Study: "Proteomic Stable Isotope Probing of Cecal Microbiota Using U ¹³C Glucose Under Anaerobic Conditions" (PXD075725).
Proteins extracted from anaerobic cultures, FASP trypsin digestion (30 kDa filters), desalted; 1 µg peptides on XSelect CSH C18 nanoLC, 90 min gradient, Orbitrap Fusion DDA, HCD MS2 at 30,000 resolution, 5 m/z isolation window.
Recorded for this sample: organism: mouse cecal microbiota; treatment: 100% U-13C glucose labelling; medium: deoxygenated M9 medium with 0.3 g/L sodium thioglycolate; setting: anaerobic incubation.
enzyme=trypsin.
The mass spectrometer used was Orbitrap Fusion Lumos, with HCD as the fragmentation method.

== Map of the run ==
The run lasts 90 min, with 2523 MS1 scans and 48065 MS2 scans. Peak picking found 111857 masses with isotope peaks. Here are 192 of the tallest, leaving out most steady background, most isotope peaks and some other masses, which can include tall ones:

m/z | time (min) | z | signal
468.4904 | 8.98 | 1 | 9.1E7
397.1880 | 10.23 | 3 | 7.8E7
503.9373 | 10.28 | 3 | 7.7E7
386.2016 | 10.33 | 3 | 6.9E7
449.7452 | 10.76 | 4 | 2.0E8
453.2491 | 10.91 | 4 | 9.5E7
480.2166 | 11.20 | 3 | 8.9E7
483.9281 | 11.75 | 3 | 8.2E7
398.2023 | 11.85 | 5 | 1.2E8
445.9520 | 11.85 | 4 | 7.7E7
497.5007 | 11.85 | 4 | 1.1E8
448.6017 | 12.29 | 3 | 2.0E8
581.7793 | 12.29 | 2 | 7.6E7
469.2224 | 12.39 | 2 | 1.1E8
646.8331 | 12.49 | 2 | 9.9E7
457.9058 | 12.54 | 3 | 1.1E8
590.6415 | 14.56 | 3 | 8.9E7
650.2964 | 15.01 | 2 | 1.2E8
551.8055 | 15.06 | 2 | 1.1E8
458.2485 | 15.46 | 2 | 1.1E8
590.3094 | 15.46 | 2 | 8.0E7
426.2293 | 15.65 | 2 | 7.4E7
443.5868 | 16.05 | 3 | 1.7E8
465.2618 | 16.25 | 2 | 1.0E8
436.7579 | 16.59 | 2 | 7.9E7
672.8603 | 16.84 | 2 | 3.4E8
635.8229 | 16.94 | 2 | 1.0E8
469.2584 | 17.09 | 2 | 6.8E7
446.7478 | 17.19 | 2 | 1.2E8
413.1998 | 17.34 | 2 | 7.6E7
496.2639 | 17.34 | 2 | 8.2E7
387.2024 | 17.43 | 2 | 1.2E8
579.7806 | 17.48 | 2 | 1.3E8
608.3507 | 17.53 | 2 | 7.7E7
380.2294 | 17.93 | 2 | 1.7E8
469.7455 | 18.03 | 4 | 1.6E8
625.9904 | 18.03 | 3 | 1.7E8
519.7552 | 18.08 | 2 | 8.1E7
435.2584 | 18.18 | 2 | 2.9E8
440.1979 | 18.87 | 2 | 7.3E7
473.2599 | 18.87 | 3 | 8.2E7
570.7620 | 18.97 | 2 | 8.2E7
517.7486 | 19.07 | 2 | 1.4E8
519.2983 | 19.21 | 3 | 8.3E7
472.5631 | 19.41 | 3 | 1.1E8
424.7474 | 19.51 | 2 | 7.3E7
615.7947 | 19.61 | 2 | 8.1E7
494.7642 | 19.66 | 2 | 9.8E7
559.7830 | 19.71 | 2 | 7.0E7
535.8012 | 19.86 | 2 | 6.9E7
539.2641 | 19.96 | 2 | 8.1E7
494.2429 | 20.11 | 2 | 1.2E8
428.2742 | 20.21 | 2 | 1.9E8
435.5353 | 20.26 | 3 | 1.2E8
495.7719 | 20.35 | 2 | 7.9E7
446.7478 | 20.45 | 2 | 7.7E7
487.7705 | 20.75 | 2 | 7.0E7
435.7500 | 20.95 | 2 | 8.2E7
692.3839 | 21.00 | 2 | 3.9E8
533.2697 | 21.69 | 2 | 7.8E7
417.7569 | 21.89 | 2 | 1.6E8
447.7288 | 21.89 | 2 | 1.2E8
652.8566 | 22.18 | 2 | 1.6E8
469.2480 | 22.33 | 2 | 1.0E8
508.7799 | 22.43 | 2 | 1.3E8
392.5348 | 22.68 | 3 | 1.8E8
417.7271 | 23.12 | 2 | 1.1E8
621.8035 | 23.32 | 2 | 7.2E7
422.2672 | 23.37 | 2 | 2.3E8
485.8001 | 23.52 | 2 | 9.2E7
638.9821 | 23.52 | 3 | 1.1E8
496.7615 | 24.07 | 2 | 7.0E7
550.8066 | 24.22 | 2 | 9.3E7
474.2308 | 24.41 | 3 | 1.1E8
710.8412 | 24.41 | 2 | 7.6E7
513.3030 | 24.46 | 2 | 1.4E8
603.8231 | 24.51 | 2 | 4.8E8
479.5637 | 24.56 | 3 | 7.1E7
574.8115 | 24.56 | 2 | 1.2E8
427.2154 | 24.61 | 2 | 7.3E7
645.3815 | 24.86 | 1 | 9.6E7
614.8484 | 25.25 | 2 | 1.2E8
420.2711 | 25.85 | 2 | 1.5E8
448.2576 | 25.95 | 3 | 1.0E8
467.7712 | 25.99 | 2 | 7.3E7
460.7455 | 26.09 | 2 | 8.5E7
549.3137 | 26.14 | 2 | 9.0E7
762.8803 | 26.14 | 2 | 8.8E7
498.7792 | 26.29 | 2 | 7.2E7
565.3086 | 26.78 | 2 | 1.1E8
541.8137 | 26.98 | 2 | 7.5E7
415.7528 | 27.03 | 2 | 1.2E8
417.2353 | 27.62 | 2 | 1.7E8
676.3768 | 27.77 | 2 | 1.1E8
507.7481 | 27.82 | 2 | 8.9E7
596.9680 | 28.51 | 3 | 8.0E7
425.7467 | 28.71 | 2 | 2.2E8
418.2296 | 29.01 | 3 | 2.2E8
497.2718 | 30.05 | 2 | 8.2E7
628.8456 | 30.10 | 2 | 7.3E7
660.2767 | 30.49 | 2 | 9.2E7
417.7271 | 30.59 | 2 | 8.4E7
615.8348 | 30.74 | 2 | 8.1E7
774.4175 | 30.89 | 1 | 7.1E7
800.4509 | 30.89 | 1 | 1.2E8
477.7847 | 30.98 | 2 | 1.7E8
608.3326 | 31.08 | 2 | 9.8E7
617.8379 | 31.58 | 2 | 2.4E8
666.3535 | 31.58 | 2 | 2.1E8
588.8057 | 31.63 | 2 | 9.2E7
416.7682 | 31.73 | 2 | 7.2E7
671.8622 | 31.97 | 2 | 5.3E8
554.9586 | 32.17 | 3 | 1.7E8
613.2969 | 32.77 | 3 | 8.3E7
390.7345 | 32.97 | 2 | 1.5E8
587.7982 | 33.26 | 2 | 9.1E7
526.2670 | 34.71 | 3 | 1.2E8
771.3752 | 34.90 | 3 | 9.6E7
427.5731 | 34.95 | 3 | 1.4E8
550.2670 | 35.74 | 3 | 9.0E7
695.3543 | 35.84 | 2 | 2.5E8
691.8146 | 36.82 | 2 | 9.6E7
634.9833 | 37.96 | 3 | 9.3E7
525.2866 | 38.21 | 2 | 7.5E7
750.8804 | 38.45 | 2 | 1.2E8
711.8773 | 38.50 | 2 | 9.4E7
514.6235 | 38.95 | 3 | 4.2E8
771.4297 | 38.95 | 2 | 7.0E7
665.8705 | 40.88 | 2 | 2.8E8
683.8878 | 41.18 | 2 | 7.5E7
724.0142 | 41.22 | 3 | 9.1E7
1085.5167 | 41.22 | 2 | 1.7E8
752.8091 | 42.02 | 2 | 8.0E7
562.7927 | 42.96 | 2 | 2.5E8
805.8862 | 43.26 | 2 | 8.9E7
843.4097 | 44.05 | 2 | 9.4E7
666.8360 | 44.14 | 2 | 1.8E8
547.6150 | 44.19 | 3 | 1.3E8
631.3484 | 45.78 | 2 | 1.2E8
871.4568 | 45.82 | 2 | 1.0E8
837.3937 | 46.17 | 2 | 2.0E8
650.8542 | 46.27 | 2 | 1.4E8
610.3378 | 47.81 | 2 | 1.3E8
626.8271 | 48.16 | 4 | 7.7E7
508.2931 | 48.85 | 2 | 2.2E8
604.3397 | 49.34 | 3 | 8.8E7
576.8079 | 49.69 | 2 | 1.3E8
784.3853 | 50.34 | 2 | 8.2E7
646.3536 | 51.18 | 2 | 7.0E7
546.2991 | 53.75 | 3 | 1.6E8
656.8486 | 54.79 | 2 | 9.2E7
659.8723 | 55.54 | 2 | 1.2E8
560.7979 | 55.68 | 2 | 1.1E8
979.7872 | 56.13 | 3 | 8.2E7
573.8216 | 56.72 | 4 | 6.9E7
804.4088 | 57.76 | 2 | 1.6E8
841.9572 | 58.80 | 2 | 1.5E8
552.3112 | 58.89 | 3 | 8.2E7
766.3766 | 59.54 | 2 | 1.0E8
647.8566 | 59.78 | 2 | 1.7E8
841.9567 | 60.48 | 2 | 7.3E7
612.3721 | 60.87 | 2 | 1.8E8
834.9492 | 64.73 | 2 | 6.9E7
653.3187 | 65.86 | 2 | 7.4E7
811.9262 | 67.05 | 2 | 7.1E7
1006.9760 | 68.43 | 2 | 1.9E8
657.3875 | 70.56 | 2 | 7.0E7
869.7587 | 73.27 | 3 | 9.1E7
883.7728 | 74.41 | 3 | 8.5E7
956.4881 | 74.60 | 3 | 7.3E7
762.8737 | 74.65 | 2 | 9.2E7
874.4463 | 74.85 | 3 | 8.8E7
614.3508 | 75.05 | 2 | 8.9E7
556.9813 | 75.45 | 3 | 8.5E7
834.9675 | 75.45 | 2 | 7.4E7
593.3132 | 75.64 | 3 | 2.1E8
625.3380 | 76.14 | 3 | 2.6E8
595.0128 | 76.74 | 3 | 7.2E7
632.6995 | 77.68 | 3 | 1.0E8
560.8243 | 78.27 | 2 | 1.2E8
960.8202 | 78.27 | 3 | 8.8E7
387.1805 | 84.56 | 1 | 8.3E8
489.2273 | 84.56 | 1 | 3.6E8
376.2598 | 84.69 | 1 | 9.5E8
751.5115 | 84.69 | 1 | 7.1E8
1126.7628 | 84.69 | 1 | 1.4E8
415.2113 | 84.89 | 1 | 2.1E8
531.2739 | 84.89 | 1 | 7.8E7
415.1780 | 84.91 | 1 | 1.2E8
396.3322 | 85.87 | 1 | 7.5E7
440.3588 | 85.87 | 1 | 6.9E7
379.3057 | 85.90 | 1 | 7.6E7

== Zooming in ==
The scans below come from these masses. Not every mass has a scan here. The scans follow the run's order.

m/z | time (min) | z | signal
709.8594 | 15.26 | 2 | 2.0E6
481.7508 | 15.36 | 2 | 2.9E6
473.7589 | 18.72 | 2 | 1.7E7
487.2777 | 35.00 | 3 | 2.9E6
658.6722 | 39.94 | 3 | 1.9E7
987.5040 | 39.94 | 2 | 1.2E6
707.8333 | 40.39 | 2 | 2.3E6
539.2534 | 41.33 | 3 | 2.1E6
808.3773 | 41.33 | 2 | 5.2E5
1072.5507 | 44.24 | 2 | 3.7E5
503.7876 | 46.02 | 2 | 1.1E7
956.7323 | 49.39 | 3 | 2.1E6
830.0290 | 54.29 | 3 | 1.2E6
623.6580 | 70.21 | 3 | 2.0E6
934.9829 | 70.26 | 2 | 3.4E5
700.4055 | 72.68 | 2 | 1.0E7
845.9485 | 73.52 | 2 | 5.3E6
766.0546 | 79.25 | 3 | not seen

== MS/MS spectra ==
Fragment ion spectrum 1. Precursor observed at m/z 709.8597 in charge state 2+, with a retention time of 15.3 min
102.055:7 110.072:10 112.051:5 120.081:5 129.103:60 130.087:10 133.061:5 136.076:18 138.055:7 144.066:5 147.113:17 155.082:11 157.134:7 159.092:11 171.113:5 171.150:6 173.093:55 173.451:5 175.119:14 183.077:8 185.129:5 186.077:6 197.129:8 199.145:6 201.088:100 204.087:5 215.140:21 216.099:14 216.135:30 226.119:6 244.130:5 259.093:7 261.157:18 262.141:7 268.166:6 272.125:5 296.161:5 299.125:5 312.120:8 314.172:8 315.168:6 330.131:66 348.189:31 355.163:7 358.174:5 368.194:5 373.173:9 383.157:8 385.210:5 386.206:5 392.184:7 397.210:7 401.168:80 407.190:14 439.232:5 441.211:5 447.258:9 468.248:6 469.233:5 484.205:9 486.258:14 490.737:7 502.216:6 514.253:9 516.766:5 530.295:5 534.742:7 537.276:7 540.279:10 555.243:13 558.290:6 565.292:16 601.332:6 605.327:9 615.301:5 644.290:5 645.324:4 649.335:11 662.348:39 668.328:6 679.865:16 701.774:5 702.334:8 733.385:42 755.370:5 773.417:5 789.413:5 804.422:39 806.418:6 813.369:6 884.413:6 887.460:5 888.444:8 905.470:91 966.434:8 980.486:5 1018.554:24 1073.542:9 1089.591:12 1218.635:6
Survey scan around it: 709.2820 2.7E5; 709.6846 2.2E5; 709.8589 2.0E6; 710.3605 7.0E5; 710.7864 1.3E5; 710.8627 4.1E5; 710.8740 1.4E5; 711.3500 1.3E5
Match: AEEAITAAGGTVSKN
Assignment confidence: firm
Ion assignments: 102.055 [imm. E] | 133.061 [y1] | 157.134 [int AI-CO] | 173.093 [a2] | 183.077 [b2-H2O] | 185.129 [int AI] | 197.129 [int IT-H2O] | 201.088 [b2] | 215.140 [int IT] | 216.099 [int GGT] | 216.135 [int SK] | 244.130 [y2-NH3] | 259.093 [int EE] | 261.157 [y2] | 296.161 [int EAI-H2O] | 312.120 [b3-H2O] | 314.172 [int EAI] | 315.168 [int GGTV] | 330.131 [b3] | 348.189 [y3] | 373.173 [a4] | 383.157 [b4-H2O] | 401.168 [b4] | 447.258 [y4] | 486.258 [a5] | 514.253 [b5] | 530.295 [y5-H2O] | 605.327 [y6] | 615.301 [b6] | 645.324 [y7-NH3] | 662.348 [y7] | 668.328 [b7-H2O] | 733.385 [y8] | 804.422 [y9] | 887.460 [y10-H2O] | 888.444 [y10-NH3] | 905.470 [y10] | 1018.554 [y11] | 1089.591 [y12] | 1218.635 [y13]

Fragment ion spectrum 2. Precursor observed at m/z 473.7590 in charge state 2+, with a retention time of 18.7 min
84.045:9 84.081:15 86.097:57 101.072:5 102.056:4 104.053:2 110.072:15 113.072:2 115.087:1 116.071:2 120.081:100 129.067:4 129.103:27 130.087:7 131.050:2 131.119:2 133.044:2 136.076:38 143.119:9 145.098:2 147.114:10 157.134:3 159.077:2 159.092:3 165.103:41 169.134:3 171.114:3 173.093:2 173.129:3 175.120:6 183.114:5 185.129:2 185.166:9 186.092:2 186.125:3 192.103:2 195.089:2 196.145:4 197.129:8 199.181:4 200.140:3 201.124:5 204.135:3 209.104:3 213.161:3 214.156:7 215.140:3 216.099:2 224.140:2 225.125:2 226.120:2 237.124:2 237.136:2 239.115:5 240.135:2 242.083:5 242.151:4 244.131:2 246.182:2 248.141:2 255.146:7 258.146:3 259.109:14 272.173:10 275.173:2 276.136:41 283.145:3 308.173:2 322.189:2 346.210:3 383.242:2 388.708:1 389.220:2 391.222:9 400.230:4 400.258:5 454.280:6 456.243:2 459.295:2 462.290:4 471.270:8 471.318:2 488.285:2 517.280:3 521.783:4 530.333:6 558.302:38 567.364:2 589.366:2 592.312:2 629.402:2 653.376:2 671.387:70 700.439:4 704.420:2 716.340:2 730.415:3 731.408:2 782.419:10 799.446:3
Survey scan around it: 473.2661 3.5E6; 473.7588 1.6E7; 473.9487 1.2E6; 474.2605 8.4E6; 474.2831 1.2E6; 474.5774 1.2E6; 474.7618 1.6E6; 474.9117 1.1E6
Match: FQLSAQPR
Assignment confidence: firm
Ion assignments: 84.045 [imm. Q-NH3] | 86.097 [imm. L/I] | 101.072 [imm. Q] | 120.081 [imm. F] | 159.077 [int SA] | 173.129 [int LS-CO] | 175.120 [y1] | 183.114 [int LS-H2O] | 201.124 [int LS] | 214.156 [int QL-CO] | 226.120 [int QP] | 242.151 [int QL] | 248.141 [a2] | 255.146 [y2-NH3] | 259.109 [b2-NH3] | 272.173 [y2] | 276.136 [b2] | 389.220 [b3] | 391.222 [y7-H2O++] | 400.230 [y3] | 471.270 [y4] | 558.302 [y5] | 653.376 [y6-H2O] | 671.387 [y6] | 782.419 [y7-NH3] | 799.446 [y7]

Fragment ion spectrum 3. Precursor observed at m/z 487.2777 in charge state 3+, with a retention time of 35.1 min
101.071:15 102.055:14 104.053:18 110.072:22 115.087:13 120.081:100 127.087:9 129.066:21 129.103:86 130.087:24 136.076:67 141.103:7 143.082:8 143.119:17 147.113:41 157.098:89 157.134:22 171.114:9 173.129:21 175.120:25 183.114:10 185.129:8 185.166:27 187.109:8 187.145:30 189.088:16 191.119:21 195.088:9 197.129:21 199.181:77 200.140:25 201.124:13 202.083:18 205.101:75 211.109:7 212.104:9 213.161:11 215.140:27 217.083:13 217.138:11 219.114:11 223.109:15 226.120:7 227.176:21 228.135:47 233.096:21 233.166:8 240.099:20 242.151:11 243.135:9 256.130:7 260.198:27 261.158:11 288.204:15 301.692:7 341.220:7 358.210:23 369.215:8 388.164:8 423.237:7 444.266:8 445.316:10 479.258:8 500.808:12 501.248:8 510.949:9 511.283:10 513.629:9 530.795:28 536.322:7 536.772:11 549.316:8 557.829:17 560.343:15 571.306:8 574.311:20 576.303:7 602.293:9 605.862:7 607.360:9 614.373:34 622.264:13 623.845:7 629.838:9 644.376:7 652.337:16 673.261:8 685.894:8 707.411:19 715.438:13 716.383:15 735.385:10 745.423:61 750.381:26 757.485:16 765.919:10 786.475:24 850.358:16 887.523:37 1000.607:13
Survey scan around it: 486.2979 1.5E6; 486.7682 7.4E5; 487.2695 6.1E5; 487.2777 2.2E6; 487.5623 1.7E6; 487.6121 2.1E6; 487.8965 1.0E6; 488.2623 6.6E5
Match: TMLNLTATKPELK
Assignment confidence: firm
Ion assignments: 102.055 [imm. E] | 104.053 [imm. M] | 129.103 [y1-H2O] | 130.087 [y1-NH3] | 147.113 [y1] | 205.101 [a2] | 233.096 [b2] | 260.198 [y2] | 444.266 [y8++] | 479.258 [b9-NH3++] | 500.808 [y9++] | 549.316 [y10-NH3++] | 557.829 [y10++] | 605.862 [y11-NH3++] | 614.373 [y11++] | 715.438 [y6] | 786.475 [y7] | 887.523 [y8] | 1000.607 [y9]

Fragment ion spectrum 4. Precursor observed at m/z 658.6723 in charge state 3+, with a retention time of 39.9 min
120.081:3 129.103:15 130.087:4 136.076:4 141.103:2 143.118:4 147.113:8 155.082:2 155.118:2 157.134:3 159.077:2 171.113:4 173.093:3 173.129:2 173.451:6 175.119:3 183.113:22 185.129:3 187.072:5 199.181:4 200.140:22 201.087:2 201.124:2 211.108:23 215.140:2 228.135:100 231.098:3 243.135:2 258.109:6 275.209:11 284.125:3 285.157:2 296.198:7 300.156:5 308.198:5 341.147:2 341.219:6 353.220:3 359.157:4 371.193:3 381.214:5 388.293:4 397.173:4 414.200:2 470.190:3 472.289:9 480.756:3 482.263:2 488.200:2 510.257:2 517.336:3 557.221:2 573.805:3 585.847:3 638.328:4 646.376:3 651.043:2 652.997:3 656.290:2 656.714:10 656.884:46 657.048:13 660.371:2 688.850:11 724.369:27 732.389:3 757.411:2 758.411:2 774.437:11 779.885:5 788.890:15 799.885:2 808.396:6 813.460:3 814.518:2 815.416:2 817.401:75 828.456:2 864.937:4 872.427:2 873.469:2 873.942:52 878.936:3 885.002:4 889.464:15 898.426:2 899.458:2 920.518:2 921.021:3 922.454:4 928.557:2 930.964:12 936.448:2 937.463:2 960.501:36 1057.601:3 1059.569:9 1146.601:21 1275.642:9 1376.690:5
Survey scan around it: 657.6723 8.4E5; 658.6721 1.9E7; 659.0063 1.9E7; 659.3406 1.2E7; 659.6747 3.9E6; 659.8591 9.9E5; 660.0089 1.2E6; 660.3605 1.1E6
Match: LNIGEATESVADQEEIKK
Assignment confidence: firm
Ion assignments: 129.103 [y1-H2O] | 130.087 [y1-NH3] | 143.118 [int IG-CO] | 147.113 [y1] | 155.082 [int AT-H2O] | 159.077 [int GE-CO] | 171.113 [int IG] | 173.093 [int AT] | 187.072 [int GE] | 200.140 [a2] | 201.087 [int EA] | 211.108 [b2-NH3] | 215.140 [int EI-CO] | 228.135 [b2] | 231.098 [int TE] | 243.135 [int EI] | 258.109 [int QE] | 275.209 [y2] | 285.157 [int NIG] | 300.156 [int IGE] | 341.219 [b3] | 359.157 [int GEAT] | 371.193 [int IGEA] | 381.214 [b4-NH3] | 388.293 [y3] | 414.200 [int NIGE] | 480.756 [y8++] | 510.257 [b5-NH3] | 517.336 [y4] | 573.805 [y10++] | 638.328 [y11++] | 646.376 [y5] | 652.997 [prec-NH3+++] | 688.850 [y12++] | 724.369 [y13++] | 757.411 [y6-NH3] | 774.437 [y6] | 779.885 [y14-H2O++] | 788.890 [y14++] | 808.396 [y15-H2O++] | 817.401 [y15++] | 864.937 [y16-H2O++] | 873.942 [y16++] | 889.464 [y7] | 922.454 [y17-NH3++] | 930.964 [y17++] | 960.501 [y8] | 1059.569 [y9] | 1146.601 [y10] | 1275.642 [y11] | 1376.690 [y12]

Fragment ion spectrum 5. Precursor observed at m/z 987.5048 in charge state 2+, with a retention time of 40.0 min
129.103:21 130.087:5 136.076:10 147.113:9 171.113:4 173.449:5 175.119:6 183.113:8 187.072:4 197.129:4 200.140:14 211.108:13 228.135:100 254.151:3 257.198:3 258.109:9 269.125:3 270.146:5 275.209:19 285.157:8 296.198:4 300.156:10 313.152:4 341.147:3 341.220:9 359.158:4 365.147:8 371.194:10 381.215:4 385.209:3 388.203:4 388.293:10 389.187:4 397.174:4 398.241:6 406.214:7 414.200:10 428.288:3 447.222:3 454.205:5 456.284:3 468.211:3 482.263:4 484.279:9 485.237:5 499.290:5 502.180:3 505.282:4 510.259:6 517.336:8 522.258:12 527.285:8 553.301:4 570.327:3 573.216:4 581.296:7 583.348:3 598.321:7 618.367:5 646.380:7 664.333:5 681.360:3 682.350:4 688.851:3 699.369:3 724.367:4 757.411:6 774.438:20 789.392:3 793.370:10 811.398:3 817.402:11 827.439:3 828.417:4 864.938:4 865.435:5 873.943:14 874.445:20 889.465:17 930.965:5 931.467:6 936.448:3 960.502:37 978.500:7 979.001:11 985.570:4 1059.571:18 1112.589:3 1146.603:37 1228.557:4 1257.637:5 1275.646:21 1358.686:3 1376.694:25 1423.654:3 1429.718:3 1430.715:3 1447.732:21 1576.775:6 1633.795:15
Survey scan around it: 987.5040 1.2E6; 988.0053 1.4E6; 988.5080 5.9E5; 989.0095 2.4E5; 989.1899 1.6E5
The same neutral mass as scan 4, in a different charge state and at about the same time. The peaks in common include that scan's y10, y11, y12, y12++, y13++, y15++, y16++ and y17++.
Match: LNIGEATESVADQEEIKK
Assignment confidence: firm
Ion assignments: 129.103 [y1-H2O] | 130.087 [y1-NH3] | 147.113 [y1] | 171.113 [int IG] | 187.072 [int GE] | 200.140 [a2] | 211.108 [b2-NH3] | 228.135 [b2] | 257.198 [y2-H2O] | 258.109 [int QE] | 275.209 [y2] | 285.157 [int NIG] | 300.156 [int IGE] | 341.220 [b3] | 359.158 [int GEAT] | 371.194 [int IGEA] | 381.215 [b4-NH3] | 388.293 [y3] | 398.241 [b4] | 414.200 [int NIGE] | 499.290 [a5] | 502.180 [int DQEE] | 510.259 [b5-NH3] | 517.336 [y4] | 527.285 [b5] | 570.327 [a6] | 581.296 [b6-NH3] | 598.321 [b6] | 646.380 [y5] | 681.360 [b7-H2O] | 682.350 [b7-NH3] | 688.851 [y12++] | 699.369 [b7] | 724.367 [y13++] | 757.411 [y6-NH3] | 774.438 [y6] | 817.402 [y15++] | 828.417 [b8] | 864.938 [y16-H2O++] | 865.435 [y16-NH3++] | 873.943 [y16++] | 874.445 [y16++ 13C] | 889.465 [y7] | 930.965 [y17++] | 931.467 [y17++ 13C] | 960.502 [y8] | 978.500 [prec-H2O++] | 979.001 [prec-NH3++] | 1059.571 [y9] | 1146.603 [y10] | 1257.637 [y11-H2O] | 1275.646 [y11] | 1358.686 [y12-H2O] | 1376.694 [y12] | 1429.718 [y13-H2O] | 1430.715 [y13-NH3] | 1447.732 [y13] | 1576.775 [y14] | 1633.795 [y15]

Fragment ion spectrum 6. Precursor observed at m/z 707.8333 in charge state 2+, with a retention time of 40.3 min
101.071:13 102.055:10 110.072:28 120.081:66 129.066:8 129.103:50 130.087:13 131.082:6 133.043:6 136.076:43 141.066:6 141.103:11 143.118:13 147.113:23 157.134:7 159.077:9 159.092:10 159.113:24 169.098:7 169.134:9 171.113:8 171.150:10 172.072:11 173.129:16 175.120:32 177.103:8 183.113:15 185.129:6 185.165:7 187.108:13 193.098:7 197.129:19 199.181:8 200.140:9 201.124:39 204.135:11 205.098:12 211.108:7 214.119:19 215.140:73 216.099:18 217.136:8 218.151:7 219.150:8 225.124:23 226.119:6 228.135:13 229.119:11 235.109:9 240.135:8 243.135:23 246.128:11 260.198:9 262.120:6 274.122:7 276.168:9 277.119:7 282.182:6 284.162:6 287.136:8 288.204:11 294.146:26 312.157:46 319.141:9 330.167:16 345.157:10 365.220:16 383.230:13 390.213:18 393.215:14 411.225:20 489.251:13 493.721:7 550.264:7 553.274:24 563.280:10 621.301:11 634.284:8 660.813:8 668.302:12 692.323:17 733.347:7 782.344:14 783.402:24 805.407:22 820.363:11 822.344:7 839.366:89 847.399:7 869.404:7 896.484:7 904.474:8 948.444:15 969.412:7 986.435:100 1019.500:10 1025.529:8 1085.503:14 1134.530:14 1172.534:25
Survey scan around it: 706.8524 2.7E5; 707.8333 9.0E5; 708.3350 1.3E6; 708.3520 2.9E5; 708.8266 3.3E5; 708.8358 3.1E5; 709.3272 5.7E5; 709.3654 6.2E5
Match: ELSVFGNDYNTR
Assignment confidence: firm
Ion assignments: 102.055 [a1] | 120.081 [imm. F] | 136.076 [imm. Y] | 159.113 [int SV-CO] | 169.098 [int SV-H2O] | 172.072 [int GN] | 173.129 [int LS-CO] | 175.120 [y1] | 177.103 [int FG-CO] | 183.113 [int LS-H2O] | 187.108 [int SV] | 201.124 [int LS] | 205.098 [int FG] | 215.140 [a2] | 216.099 [int NT] | 225.124 [b2-H2O] | 243.135 [b2] | 276.168 [y2] | 312.157 [b3-H2O] | 319.141 [int FGN] | 330.167 [b3] | 390.213 [y3] | 411.225 [b4-H2O] | 493.721 [y8++] | 553.274 [y4] | 668.302 [y5] | 782.344 [y6] | 822.344 [y7-NH3] | 839.366 [y7] | 969.412 [y8-NH3] | 986.435 [y8] | 1085.503 [y9] | 1172.534 [y10]

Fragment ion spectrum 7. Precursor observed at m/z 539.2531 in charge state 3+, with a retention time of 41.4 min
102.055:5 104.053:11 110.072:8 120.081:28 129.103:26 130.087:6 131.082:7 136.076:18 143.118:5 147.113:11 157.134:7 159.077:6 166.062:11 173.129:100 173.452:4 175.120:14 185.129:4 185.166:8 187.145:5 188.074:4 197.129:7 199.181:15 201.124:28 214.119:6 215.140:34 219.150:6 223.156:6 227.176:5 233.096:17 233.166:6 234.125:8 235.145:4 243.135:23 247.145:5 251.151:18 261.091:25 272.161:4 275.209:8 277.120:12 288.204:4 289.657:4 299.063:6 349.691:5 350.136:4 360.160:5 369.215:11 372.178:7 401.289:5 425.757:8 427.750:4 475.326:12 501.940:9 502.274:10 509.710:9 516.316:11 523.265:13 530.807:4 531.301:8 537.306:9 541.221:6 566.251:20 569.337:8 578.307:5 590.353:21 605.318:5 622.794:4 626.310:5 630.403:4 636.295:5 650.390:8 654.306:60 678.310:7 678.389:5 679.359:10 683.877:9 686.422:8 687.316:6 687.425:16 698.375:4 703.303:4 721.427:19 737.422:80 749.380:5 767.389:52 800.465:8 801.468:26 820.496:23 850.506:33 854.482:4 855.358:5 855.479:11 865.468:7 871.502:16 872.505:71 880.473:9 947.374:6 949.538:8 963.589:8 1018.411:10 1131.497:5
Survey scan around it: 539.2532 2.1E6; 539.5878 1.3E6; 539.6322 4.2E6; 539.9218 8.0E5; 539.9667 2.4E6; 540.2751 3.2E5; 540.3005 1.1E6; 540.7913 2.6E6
Match: LEEILADEHMMER
Assignment confidence: good
Ion assignments: 102.055 [imm. E] | 104.053 [imm. M] | 110.072 [imm. H] | 175.120 [y1] | 215.140 [a2] | 243.135 [b2] | 372.178 [b3] | 509.710 [y8++] | 566.251 [y4] | 622.794 [y10++] | 678.310 [y11-H2O++] | 687.316 [y11++] | 703.303 [y5] | 947.374 [y7] | 1018.411 [y8] | 1131.497 [y9]

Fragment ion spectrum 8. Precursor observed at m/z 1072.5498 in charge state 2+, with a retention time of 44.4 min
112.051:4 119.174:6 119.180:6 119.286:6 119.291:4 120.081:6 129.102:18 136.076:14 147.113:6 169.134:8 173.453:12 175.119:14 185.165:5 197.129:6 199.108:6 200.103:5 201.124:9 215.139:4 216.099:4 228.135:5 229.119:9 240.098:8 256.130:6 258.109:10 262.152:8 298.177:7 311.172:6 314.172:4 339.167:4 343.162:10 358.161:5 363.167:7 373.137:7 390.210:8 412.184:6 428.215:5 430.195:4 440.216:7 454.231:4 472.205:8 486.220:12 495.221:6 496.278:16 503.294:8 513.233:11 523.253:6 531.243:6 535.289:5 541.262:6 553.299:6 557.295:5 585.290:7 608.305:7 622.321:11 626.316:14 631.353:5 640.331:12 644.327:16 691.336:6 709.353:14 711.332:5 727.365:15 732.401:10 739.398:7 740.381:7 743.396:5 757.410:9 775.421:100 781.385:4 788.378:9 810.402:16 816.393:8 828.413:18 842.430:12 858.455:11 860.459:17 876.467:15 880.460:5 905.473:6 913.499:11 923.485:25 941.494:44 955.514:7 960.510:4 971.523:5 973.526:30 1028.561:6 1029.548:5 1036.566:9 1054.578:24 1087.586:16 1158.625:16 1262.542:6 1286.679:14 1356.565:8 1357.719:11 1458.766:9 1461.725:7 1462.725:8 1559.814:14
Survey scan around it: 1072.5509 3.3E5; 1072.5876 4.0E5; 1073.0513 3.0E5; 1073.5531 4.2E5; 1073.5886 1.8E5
Match: LDEQVTTAQANIQTQLQSR
Assignment confidence: firm
Ion assignments: 175.119 [y1] | 201.124 [a2] | 229.119 [b2] | 262.152 [y2] | 358.161 [b3] | 373.137 [int DEQ] | 390.210 [y3] | 472.205 [int DEQV] | 486.220 [b4] | 503.294 [y4] | 535.289 [y9-H2O++] | 557.295 [a5] | 585.290 [b5] | 631.353 [y5] | 732.401 [y6] | 860.459 [y7] | 1087.586 [y9] | 1158.625 [y10] | 1286.679 [y11] | 1357.719 [y12] | 1458.766 [y13] | 1559.814 [y14]

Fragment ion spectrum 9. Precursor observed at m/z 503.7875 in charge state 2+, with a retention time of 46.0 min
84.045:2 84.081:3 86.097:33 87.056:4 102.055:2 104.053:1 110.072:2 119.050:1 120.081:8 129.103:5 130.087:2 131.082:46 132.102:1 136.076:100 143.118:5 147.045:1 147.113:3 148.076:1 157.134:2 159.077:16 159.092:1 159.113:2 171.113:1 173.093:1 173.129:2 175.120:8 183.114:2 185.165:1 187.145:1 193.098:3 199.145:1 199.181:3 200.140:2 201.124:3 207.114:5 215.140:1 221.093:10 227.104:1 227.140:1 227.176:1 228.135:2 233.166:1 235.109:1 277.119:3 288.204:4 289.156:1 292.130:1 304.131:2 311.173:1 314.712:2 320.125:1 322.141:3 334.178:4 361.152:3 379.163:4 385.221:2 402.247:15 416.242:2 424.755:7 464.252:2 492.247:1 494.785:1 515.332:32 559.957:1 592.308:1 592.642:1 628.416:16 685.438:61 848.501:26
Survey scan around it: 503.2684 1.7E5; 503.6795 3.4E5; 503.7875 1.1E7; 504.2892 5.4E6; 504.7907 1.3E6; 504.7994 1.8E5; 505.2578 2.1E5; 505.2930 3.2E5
Match: SAYGLLNLR
Assignment confidence: firm
Ion assignments: 86.097 [imm. L/I] | 87.056 [imm. N] | 131.082 [a2] | 136.076 [imm. Y] | 143.118 [int GL-CO] | 159.077 [b2] | 171.113 [int GL] | 175.120 [y1] | 193.098 [int YG-CO] | 199.181 [int LL-CO] | 200.140 [int LN-CO] | 207.114 [int AY-CO] | 221.093 [int YG] | 227.176 [int LL] | 228.135 [int LN] | 235.109 [int AY] | 288.204 [y2] | 292.130 [int AYG] | 304.131 [b3-H2O] | 314.712 [y5++] | 322.141 [b3] | 334.178 [int YGL] | 361.152 [b4-H2O] | 379.163 [b4] | 385.221 [y3-NH3] | 402.247 [y3] | 416.242 [y7-NH3++] | 424.755 [y7++] | 464.252 [a5] | 492.247 [b5] | 494.785 [prec-H2O++] | 515.332 [y4] | 628.416 [y5] | 685.438 [y6] | 848.501 [y7]

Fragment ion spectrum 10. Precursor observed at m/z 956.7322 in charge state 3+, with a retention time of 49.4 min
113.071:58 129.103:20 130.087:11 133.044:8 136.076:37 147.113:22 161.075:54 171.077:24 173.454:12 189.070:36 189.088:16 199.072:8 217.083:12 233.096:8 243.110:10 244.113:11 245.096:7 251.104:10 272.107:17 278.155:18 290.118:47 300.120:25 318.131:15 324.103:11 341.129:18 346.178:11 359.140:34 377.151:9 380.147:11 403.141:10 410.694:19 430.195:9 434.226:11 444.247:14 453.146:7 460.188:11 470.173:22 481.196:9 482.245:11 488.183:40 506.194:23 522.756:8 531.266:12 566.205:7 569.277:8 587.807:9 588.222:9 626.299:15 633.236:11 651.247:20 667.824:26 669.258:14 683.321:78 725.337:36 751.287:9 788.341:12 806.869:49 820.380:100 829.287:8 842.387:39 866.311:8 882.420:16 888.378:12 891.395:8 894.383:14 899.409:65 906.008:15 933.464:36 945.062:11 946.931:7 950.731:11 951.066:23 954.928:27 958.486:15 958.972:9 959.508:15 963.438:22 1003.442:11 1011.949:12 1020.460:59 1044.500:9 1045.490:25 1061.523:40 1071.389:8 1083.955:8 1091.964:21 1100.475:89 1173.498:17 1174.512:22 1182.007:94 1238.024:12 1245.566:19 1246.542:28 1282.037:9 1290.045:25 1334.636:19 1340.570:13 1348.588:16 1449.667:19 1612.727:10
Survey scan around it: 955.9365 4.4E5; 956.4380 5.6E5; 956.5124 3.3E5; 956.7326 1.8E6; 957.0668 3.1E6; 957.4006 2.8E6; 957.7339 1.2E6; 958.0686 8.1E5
Match: GMTSEYC[Carbamidomethyl]NQNAYDC[Carbamidomethyl]IQIHGGSGFMK
Assignment confidence: firm
Ion assignments: 129.103 [y1-H2O] | 130.087 [y1-NH3] | 133.044 [imm. C(cam)] | 136.076 [imm. Y] | 147.113 [y1] | 161.075 [a2] | 171.077 [int TS-H2O] | 189.070 [b2] | 189.088 [int TS] | 199.072 [int SE-H2O] | 217.083 [int SE] | 233.096 [int MT] | 243.110 [int NQ] | 272.107 [b3-H2O] | 278.155 [y2] | 290.118 [b3] | 300.120 [int TSE-H2O] | 318.131 [int TSE] | 324.103 [int YC[Carbamidomethyl]] | 359.140 [b4-H2O] | 377.151 [b4] | 380.147 [int SEY] | 403.141 [int C[Carbamidomethyl]NQ] | 410.694 [y8++] | 453.146 [int EYC[Carbamidomethyl]] | 481.196 [int TSEY] | 482.245 [y4] | 488.183 [b5-H2O] | 506.194 [b5] | 522.756 [y10-NH3++] | 531.266 [y10++] | 566.205 [int YC[Carbamidomethyl]NQ] | 569.277 [y5] | 587.807 [y11++] | 626.299 [y6] | 651.247 [b6-H2O] | 667.824 [y12++] | 669.258 [b6] | 683.321 [y7] | 725.337 [y13++] | 806.869 [y14++] | 820.380 [y8] | 829.287 [b7] | 842.387 [y15++] | 899.409 [y16++] | 933.464 [y9] | 950.731 [prec-H2O+++] | 951.066 [prec-NH3+++] | 954.928 [y17-NH3++] | 963.438 [y17++] | 1011.949 [y18-NH3++] | 1020.460 [y18++] | 1044.500 [y10-NH3] | 1061.523 [y10] | 1071.389 [b9] | 1091.964 [y19-NH3++] | 1100.475 [y19++] | 1173.498 [y20-NH3++] | 1182.007 [y20++] | 1238.024 [y21-NH3++] | 1290.045 [y22++] | 1334.636 [y12] | 1340.570 [y23++] | 1449.667 [y13] | 1612.727 [y14]
Looks chimeric with: YSISNTAEYGDYITGEK, charge 2, m/z 955.94; its peaks: 251.104 [b2] | 434.226 [y4] | 882.420 [y8] | 1045.490 [y9] | 1245.566 [y11]

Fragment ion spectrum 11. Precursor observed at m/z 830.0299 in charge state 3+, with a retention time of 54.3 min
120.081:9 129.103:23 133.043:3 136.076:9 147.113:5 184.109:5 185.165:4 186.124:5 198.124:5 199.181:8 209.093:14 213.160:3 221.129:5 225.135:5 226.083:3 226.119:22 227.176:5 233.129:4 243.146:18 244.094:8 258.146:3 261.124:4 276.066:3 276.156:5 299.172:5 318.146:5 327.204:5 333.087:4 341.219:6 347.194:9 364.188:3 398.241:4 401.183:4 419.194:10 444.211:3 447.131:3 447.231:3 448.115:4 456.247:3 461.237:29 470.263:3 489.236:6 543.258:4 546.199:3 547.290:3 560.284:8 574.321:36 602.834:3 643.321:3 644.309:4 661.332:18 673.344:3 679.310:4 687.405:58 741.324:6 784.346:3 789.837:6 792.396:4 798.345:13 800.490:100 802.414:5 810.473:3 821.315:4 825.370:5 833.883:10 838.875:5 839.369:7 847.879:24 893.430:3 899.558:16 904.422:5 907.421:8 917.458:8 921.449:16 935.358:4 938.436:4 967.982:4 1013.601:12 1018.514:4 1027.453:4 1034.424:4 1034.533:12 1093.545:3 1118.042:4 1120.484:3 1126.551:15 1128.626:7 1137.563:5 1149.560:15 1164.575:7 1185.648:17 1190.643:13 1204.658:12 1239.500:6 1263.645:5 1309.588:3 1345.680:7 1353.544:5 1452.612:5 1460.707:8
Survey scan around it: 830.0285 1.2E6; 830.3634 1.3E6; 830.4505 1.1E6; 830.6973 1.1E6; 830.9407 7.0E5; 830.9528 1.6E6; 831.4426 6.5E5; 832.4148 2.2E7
Match: FTDASWDGDGFYYSSYPRPEK
Assignment confidence: good
Ion assignments: 120.081 [imm. F] | 129.103 [y1-H2O] | 136.076 [imm. Y] | 147.113 [y1] | 221.129 [a2] | 258.146 [y2-H2O] | 276.156 [y2] | 1027.453 [y17++] | 1120.484 [y19++] | 1126.551 [y9]

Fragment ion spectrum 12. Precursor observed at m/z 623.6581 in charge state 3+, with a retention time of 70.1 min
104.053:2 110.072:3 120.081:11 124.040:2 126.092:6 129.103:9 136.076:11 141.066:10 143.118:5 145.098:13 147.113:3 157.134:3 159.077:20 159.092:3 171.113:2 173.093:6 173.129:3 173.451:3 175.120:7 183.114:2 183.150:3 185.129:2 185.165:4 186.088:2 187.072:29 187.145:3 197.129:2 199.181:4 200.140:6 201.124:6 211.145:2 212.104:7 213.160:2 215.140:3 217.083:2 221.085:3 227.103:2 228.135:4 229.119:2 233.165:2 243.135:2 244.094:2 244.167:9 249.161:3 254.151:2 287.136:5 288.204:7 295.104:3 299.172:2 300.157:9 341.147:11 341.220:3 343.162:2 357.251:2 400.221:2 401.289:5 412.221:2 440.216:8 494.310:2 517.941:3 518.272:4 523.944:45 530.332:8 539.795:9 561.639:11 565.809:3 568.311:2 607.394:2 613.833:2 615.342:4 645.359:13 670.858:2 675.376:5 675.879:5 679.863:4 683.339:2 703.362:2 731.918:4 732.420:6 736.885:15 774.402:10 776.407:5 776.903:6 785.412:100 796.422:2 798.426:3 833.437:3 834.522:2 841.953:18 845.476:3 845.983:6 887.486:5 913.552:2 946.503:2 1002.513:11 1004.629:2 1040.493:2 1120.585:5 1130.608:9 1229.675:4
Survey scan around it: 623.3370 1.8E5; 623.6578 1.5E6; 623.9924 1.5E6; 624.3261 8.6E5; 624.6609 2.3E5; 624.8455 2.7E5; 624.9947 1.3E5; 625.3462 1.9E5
Match: GELPNEVKDLEDEIIR
Assignment confidence: firm
Ion assignments: 159.077 [a2] | 175.120 [y1] | 183.150 [int LP-CO] | 187.072 [b2] | 201.124 [int EV-CO] | 211.145 [int LP] | 212.104 [int PN] | 215.140 [int EL-CO] | 229.119 [int EV] | 243.135 [int EL] | 244.094 [int NE] | 288.204 [y2] | 300.157 [b3] | 341.147 [int PNE] | 343.162 [int NEV] | 401.289 [y3] | 440.216 [int PNEV] | 523.944 [y13+++] | 530.332 [y4] | 561.639 [y14+++] | 565.809 [y9++] | 568.311 [int PNEVK] | 615.342 [y10++] | 645.359 [y5] | 670.858 [y11-H2O++] | 679.863 [y11++] | 683.339 [int PNEVKD] | 736.885 [y12++] | 774.402 [y6] | 776.407 [y13-H2O++] | 776.903 [y13-NH3++] | 785.412 [y13++] | 833.437 [y14-NH3++] | 841.953 [y14++] | 887.486 [y7] | 1002.513 [y8] | 1130.608 [y9] | 1229.675 [y10]

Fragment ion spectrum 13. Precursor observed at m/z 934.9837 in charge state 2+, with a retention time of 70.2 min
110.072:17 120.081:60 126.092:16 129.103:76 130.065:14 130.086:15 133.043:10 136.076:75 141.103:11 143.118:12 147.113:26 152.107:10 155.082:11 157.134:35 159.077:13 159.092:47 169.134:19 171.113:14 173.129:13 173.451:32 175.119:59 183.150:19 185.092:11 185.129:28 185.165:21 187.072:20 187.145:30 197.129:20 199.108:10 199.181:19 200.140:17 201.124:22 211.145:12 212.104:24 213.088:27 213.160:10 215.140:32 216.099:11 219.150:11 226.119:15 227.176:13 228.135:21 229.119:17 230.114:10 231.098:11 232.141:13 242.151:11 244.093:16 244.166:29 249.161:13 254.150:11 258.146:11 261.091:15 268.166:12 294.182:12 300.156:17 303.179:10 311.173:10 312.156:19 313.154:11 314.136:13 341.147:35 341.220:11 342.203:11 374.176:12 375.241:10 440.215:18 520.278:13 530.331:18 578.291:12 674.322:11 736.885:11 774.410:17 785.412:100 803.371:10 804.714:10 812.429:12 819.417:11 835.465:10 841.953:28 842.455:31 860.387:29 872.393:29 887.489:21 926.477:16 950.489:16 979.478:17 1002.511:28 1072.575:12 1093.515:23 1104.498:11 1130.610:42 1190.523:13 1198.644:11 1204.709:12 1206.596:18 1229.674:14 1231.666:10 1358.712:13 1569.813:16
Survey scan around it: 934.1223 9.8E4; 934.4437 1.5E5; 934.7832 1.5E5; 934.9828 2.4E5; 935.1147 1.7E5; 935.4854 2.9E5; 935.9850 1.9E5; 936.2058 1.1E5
Same neutral mass as scan 12, in a different charge state and at about the same time. The peaks in common include scan 12's y4, y7, y8, y9, y10, y12++, y13++ and y14++.
Match: GELPNEVKDLEDEIIR
Assignment confidence: firm
Ion assignments: 159.077 [a2] | 175.119 [y1] | 187.072 [b2] | 300.156 [b3] | 341.147 [int PNE] | 440.215 [int PNEV] | 530.331 [y4] | 736.885 [y12++] | 785.412 [y13++] | 841.953 [y14++] | 842.455 [y14++ 13C] | 887.489 [y7] | 926.477 [prec-NH3++] | 1002.511 [y8] | 1130.610 [y9] | 1206.596 [b11-H2O] | 1229.674 [y10] | 1358.712 [y11] | 1569.813 [y13]

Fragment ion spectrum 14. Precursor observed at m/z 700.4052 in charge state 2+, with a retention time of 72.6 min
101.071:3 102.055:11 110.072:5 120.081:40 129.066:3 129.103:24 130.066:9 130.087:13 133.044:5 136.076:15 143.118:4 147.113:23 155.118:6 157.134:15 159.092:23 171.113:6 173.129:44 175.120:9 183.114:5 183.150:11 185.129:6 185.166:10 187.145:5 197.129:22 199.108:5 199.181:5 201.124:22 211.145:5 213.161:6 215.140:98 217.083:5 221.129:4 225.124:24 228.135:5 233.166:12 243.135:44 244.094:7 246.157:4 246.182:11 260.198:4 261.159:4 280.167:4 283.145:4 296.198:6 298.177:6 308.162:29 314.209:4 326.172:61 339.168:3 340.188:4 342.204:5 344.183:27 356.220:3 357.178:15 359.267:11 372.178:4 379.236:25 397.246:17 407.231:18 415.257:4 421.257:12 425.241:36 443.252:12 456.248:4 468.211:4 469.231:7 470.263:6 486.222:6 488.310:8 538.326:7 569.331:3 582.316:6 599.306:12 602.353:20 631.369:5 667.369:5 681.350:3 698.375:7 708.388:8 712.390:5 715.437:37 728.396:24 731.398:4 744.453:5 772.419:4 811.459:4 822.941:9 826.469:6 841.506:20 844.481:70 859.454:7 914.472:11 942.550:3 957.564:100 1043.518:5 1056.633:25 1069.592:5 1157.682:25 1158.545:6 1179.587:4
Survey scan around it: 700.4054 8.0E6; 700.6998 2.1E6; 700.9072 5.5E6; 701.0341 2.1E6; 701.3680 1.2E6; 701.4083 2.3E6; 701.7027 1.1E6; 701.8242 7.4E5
Match: none found

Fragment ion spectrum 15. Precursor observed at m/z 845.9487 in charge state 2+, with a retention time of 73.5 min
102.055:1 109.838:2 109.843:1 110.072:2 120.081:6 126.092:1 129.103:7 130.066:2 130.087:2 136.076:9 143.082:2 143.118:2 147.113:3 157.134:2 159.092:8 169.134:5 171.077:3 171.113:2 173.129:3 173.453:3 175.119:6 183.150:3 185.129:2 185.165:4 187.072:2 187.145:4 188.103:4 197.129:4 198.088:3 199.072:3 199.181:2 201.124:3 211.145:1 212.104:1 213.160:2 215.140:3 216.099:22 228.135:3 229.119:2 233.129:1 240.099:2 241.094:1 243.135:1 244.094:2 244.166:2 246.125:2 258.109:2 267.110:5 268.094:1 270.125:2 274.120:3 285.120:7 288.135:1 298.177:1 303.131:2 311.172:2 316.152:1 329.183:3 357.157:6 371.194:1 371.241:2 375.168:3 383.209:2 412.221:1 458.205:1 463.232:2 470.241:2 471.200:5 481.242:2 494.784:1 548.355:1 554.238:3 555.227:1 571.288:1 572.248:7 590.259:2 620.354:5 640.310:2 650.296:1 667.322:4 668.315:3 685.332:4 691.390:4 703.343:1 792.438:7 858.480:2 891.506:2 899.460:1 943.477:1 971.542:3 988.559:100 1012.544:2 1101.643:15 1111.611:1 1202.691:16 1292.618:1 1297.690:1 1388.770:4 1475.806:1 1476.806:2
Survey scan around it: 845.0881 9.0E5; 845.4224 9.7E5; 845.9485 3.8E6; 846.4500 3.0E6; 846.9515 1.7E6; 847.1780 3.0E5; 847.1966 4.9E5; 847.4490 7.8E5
Match: NTSWTLPVTAGFQLR
Assignment confidence: firm
Ion assignments: 120.081 [imm. F] | 159.092 [imm. W] | 169.134 [int PV-CO] | 173.129 [int VT-CO] | 175.119 [y1] | 183.150 [int LP-CO] | 187.145 [int TL-CO] | 188.103 [a2] | 197.129 [int PV] | 198.088 [b2-H2O] | 199.072 [b2-NH3] | 201.124 [int VT] | 211.145 [int LP] | 215.140 [int TL] | 216.099 [b2] | 246.125 [int SW-CO] | 270.125 [int WT-H2O] | 274.120 [int SW] | 285.120 [b3-H2O] | 288.135 [int WT] | 298.177 [int PVT] | 303.131 [b3] | 329.183 [int VTAG] | 357.157 [int TSW-H2O] | 375.168 [int TSW] | 471.200 [b4-H2O] | 494.784 [y9++] | 572.248 [b5-H2O] | 590.259 [b5] | 620.354 [y5] | 685.332 [b6-H2O] | 691.390 [y6] | 703.343 [b6] | 792.438 [y7] | 891.506 [y8] | 899.460 [b8] | 971.542 [y9-NH3] | 988.559 [y9] | 1101.643 [y10] | 1202.691 [y11] | 1388.770 [y12] | 1475.806 [y13] | 1476.806 [y13 13C]

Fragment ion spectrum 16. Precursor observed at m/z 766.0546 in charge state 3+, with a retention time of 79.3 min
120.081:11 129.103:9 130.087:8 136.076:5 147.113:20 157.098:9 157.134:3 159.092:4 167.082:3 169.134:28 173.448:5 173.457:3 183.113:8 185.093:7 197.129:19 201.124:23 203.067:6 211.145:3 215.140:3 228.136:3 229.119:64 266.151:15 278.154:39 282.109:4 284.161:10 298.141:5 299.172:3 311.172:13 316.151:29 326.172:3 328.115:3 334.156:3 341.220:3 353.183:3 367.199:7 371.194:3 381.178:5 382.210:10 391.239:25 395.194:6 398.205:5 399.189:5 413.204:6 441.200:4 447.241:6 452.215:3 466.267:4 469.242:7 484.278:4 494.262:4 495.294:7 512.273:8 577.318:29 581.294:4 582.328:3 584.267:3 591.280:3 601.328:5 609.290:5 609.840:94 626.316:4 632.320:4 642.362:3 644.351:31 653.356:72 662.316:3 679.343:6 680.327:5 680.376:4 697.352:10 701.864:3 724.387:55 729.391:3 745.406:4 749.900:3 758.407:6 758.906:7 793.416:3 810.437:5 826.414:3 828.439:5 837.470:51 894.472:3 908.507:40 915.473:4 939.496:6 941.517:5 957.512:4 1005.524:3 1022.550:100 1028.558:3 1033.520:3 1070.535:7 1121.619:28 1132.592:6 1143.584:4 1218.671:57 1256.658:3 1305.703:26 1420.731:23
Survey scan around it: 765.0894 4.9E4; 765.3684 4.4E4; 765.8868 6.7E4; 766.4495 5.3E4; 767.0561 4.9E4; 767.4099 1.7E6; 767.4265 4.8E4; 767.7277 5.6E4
Match: unknown

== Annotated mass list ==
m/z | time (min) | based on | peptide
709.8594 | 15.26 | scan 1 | AEEAITAAGGTVSKN
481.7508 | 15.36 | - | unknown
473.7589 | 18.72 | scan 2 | FQLSAQPR
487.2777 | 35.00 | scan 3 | TMLNLTATKPELK
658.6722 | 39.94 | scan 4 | LNIGEATESVADQEEIKK
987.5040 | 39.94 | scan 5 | LNIGEATESVADQEEIKK
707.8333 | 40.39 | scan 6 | ELSVFGNDYNTR
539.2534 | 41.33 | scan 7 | LEEILADEHMMER
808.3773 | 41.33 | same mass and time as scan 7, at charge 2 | LEEILADEHMMER
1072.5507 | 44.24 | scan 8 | LDEQVTTAQANIQTQLQSR
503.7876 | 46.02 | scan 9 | SAYGLLNLR
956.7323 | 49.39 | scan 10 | GMTSEYC[Carbamidomethyl]NQNAYDC[Carbamidomethyl]IQIHGGSGFMK
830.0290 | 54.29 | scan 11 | FTDASWDGDGFYYSSYPRPEK
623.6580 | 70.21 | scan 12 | GELPNEVKDLEDEIIR
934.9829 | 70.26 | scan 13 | GELPNEVKDLEDEIIR
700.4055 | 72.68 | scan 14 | unknown
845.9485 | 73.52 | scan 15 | NTSWTLPVTAGFQLR
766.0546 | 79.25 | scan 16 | unknown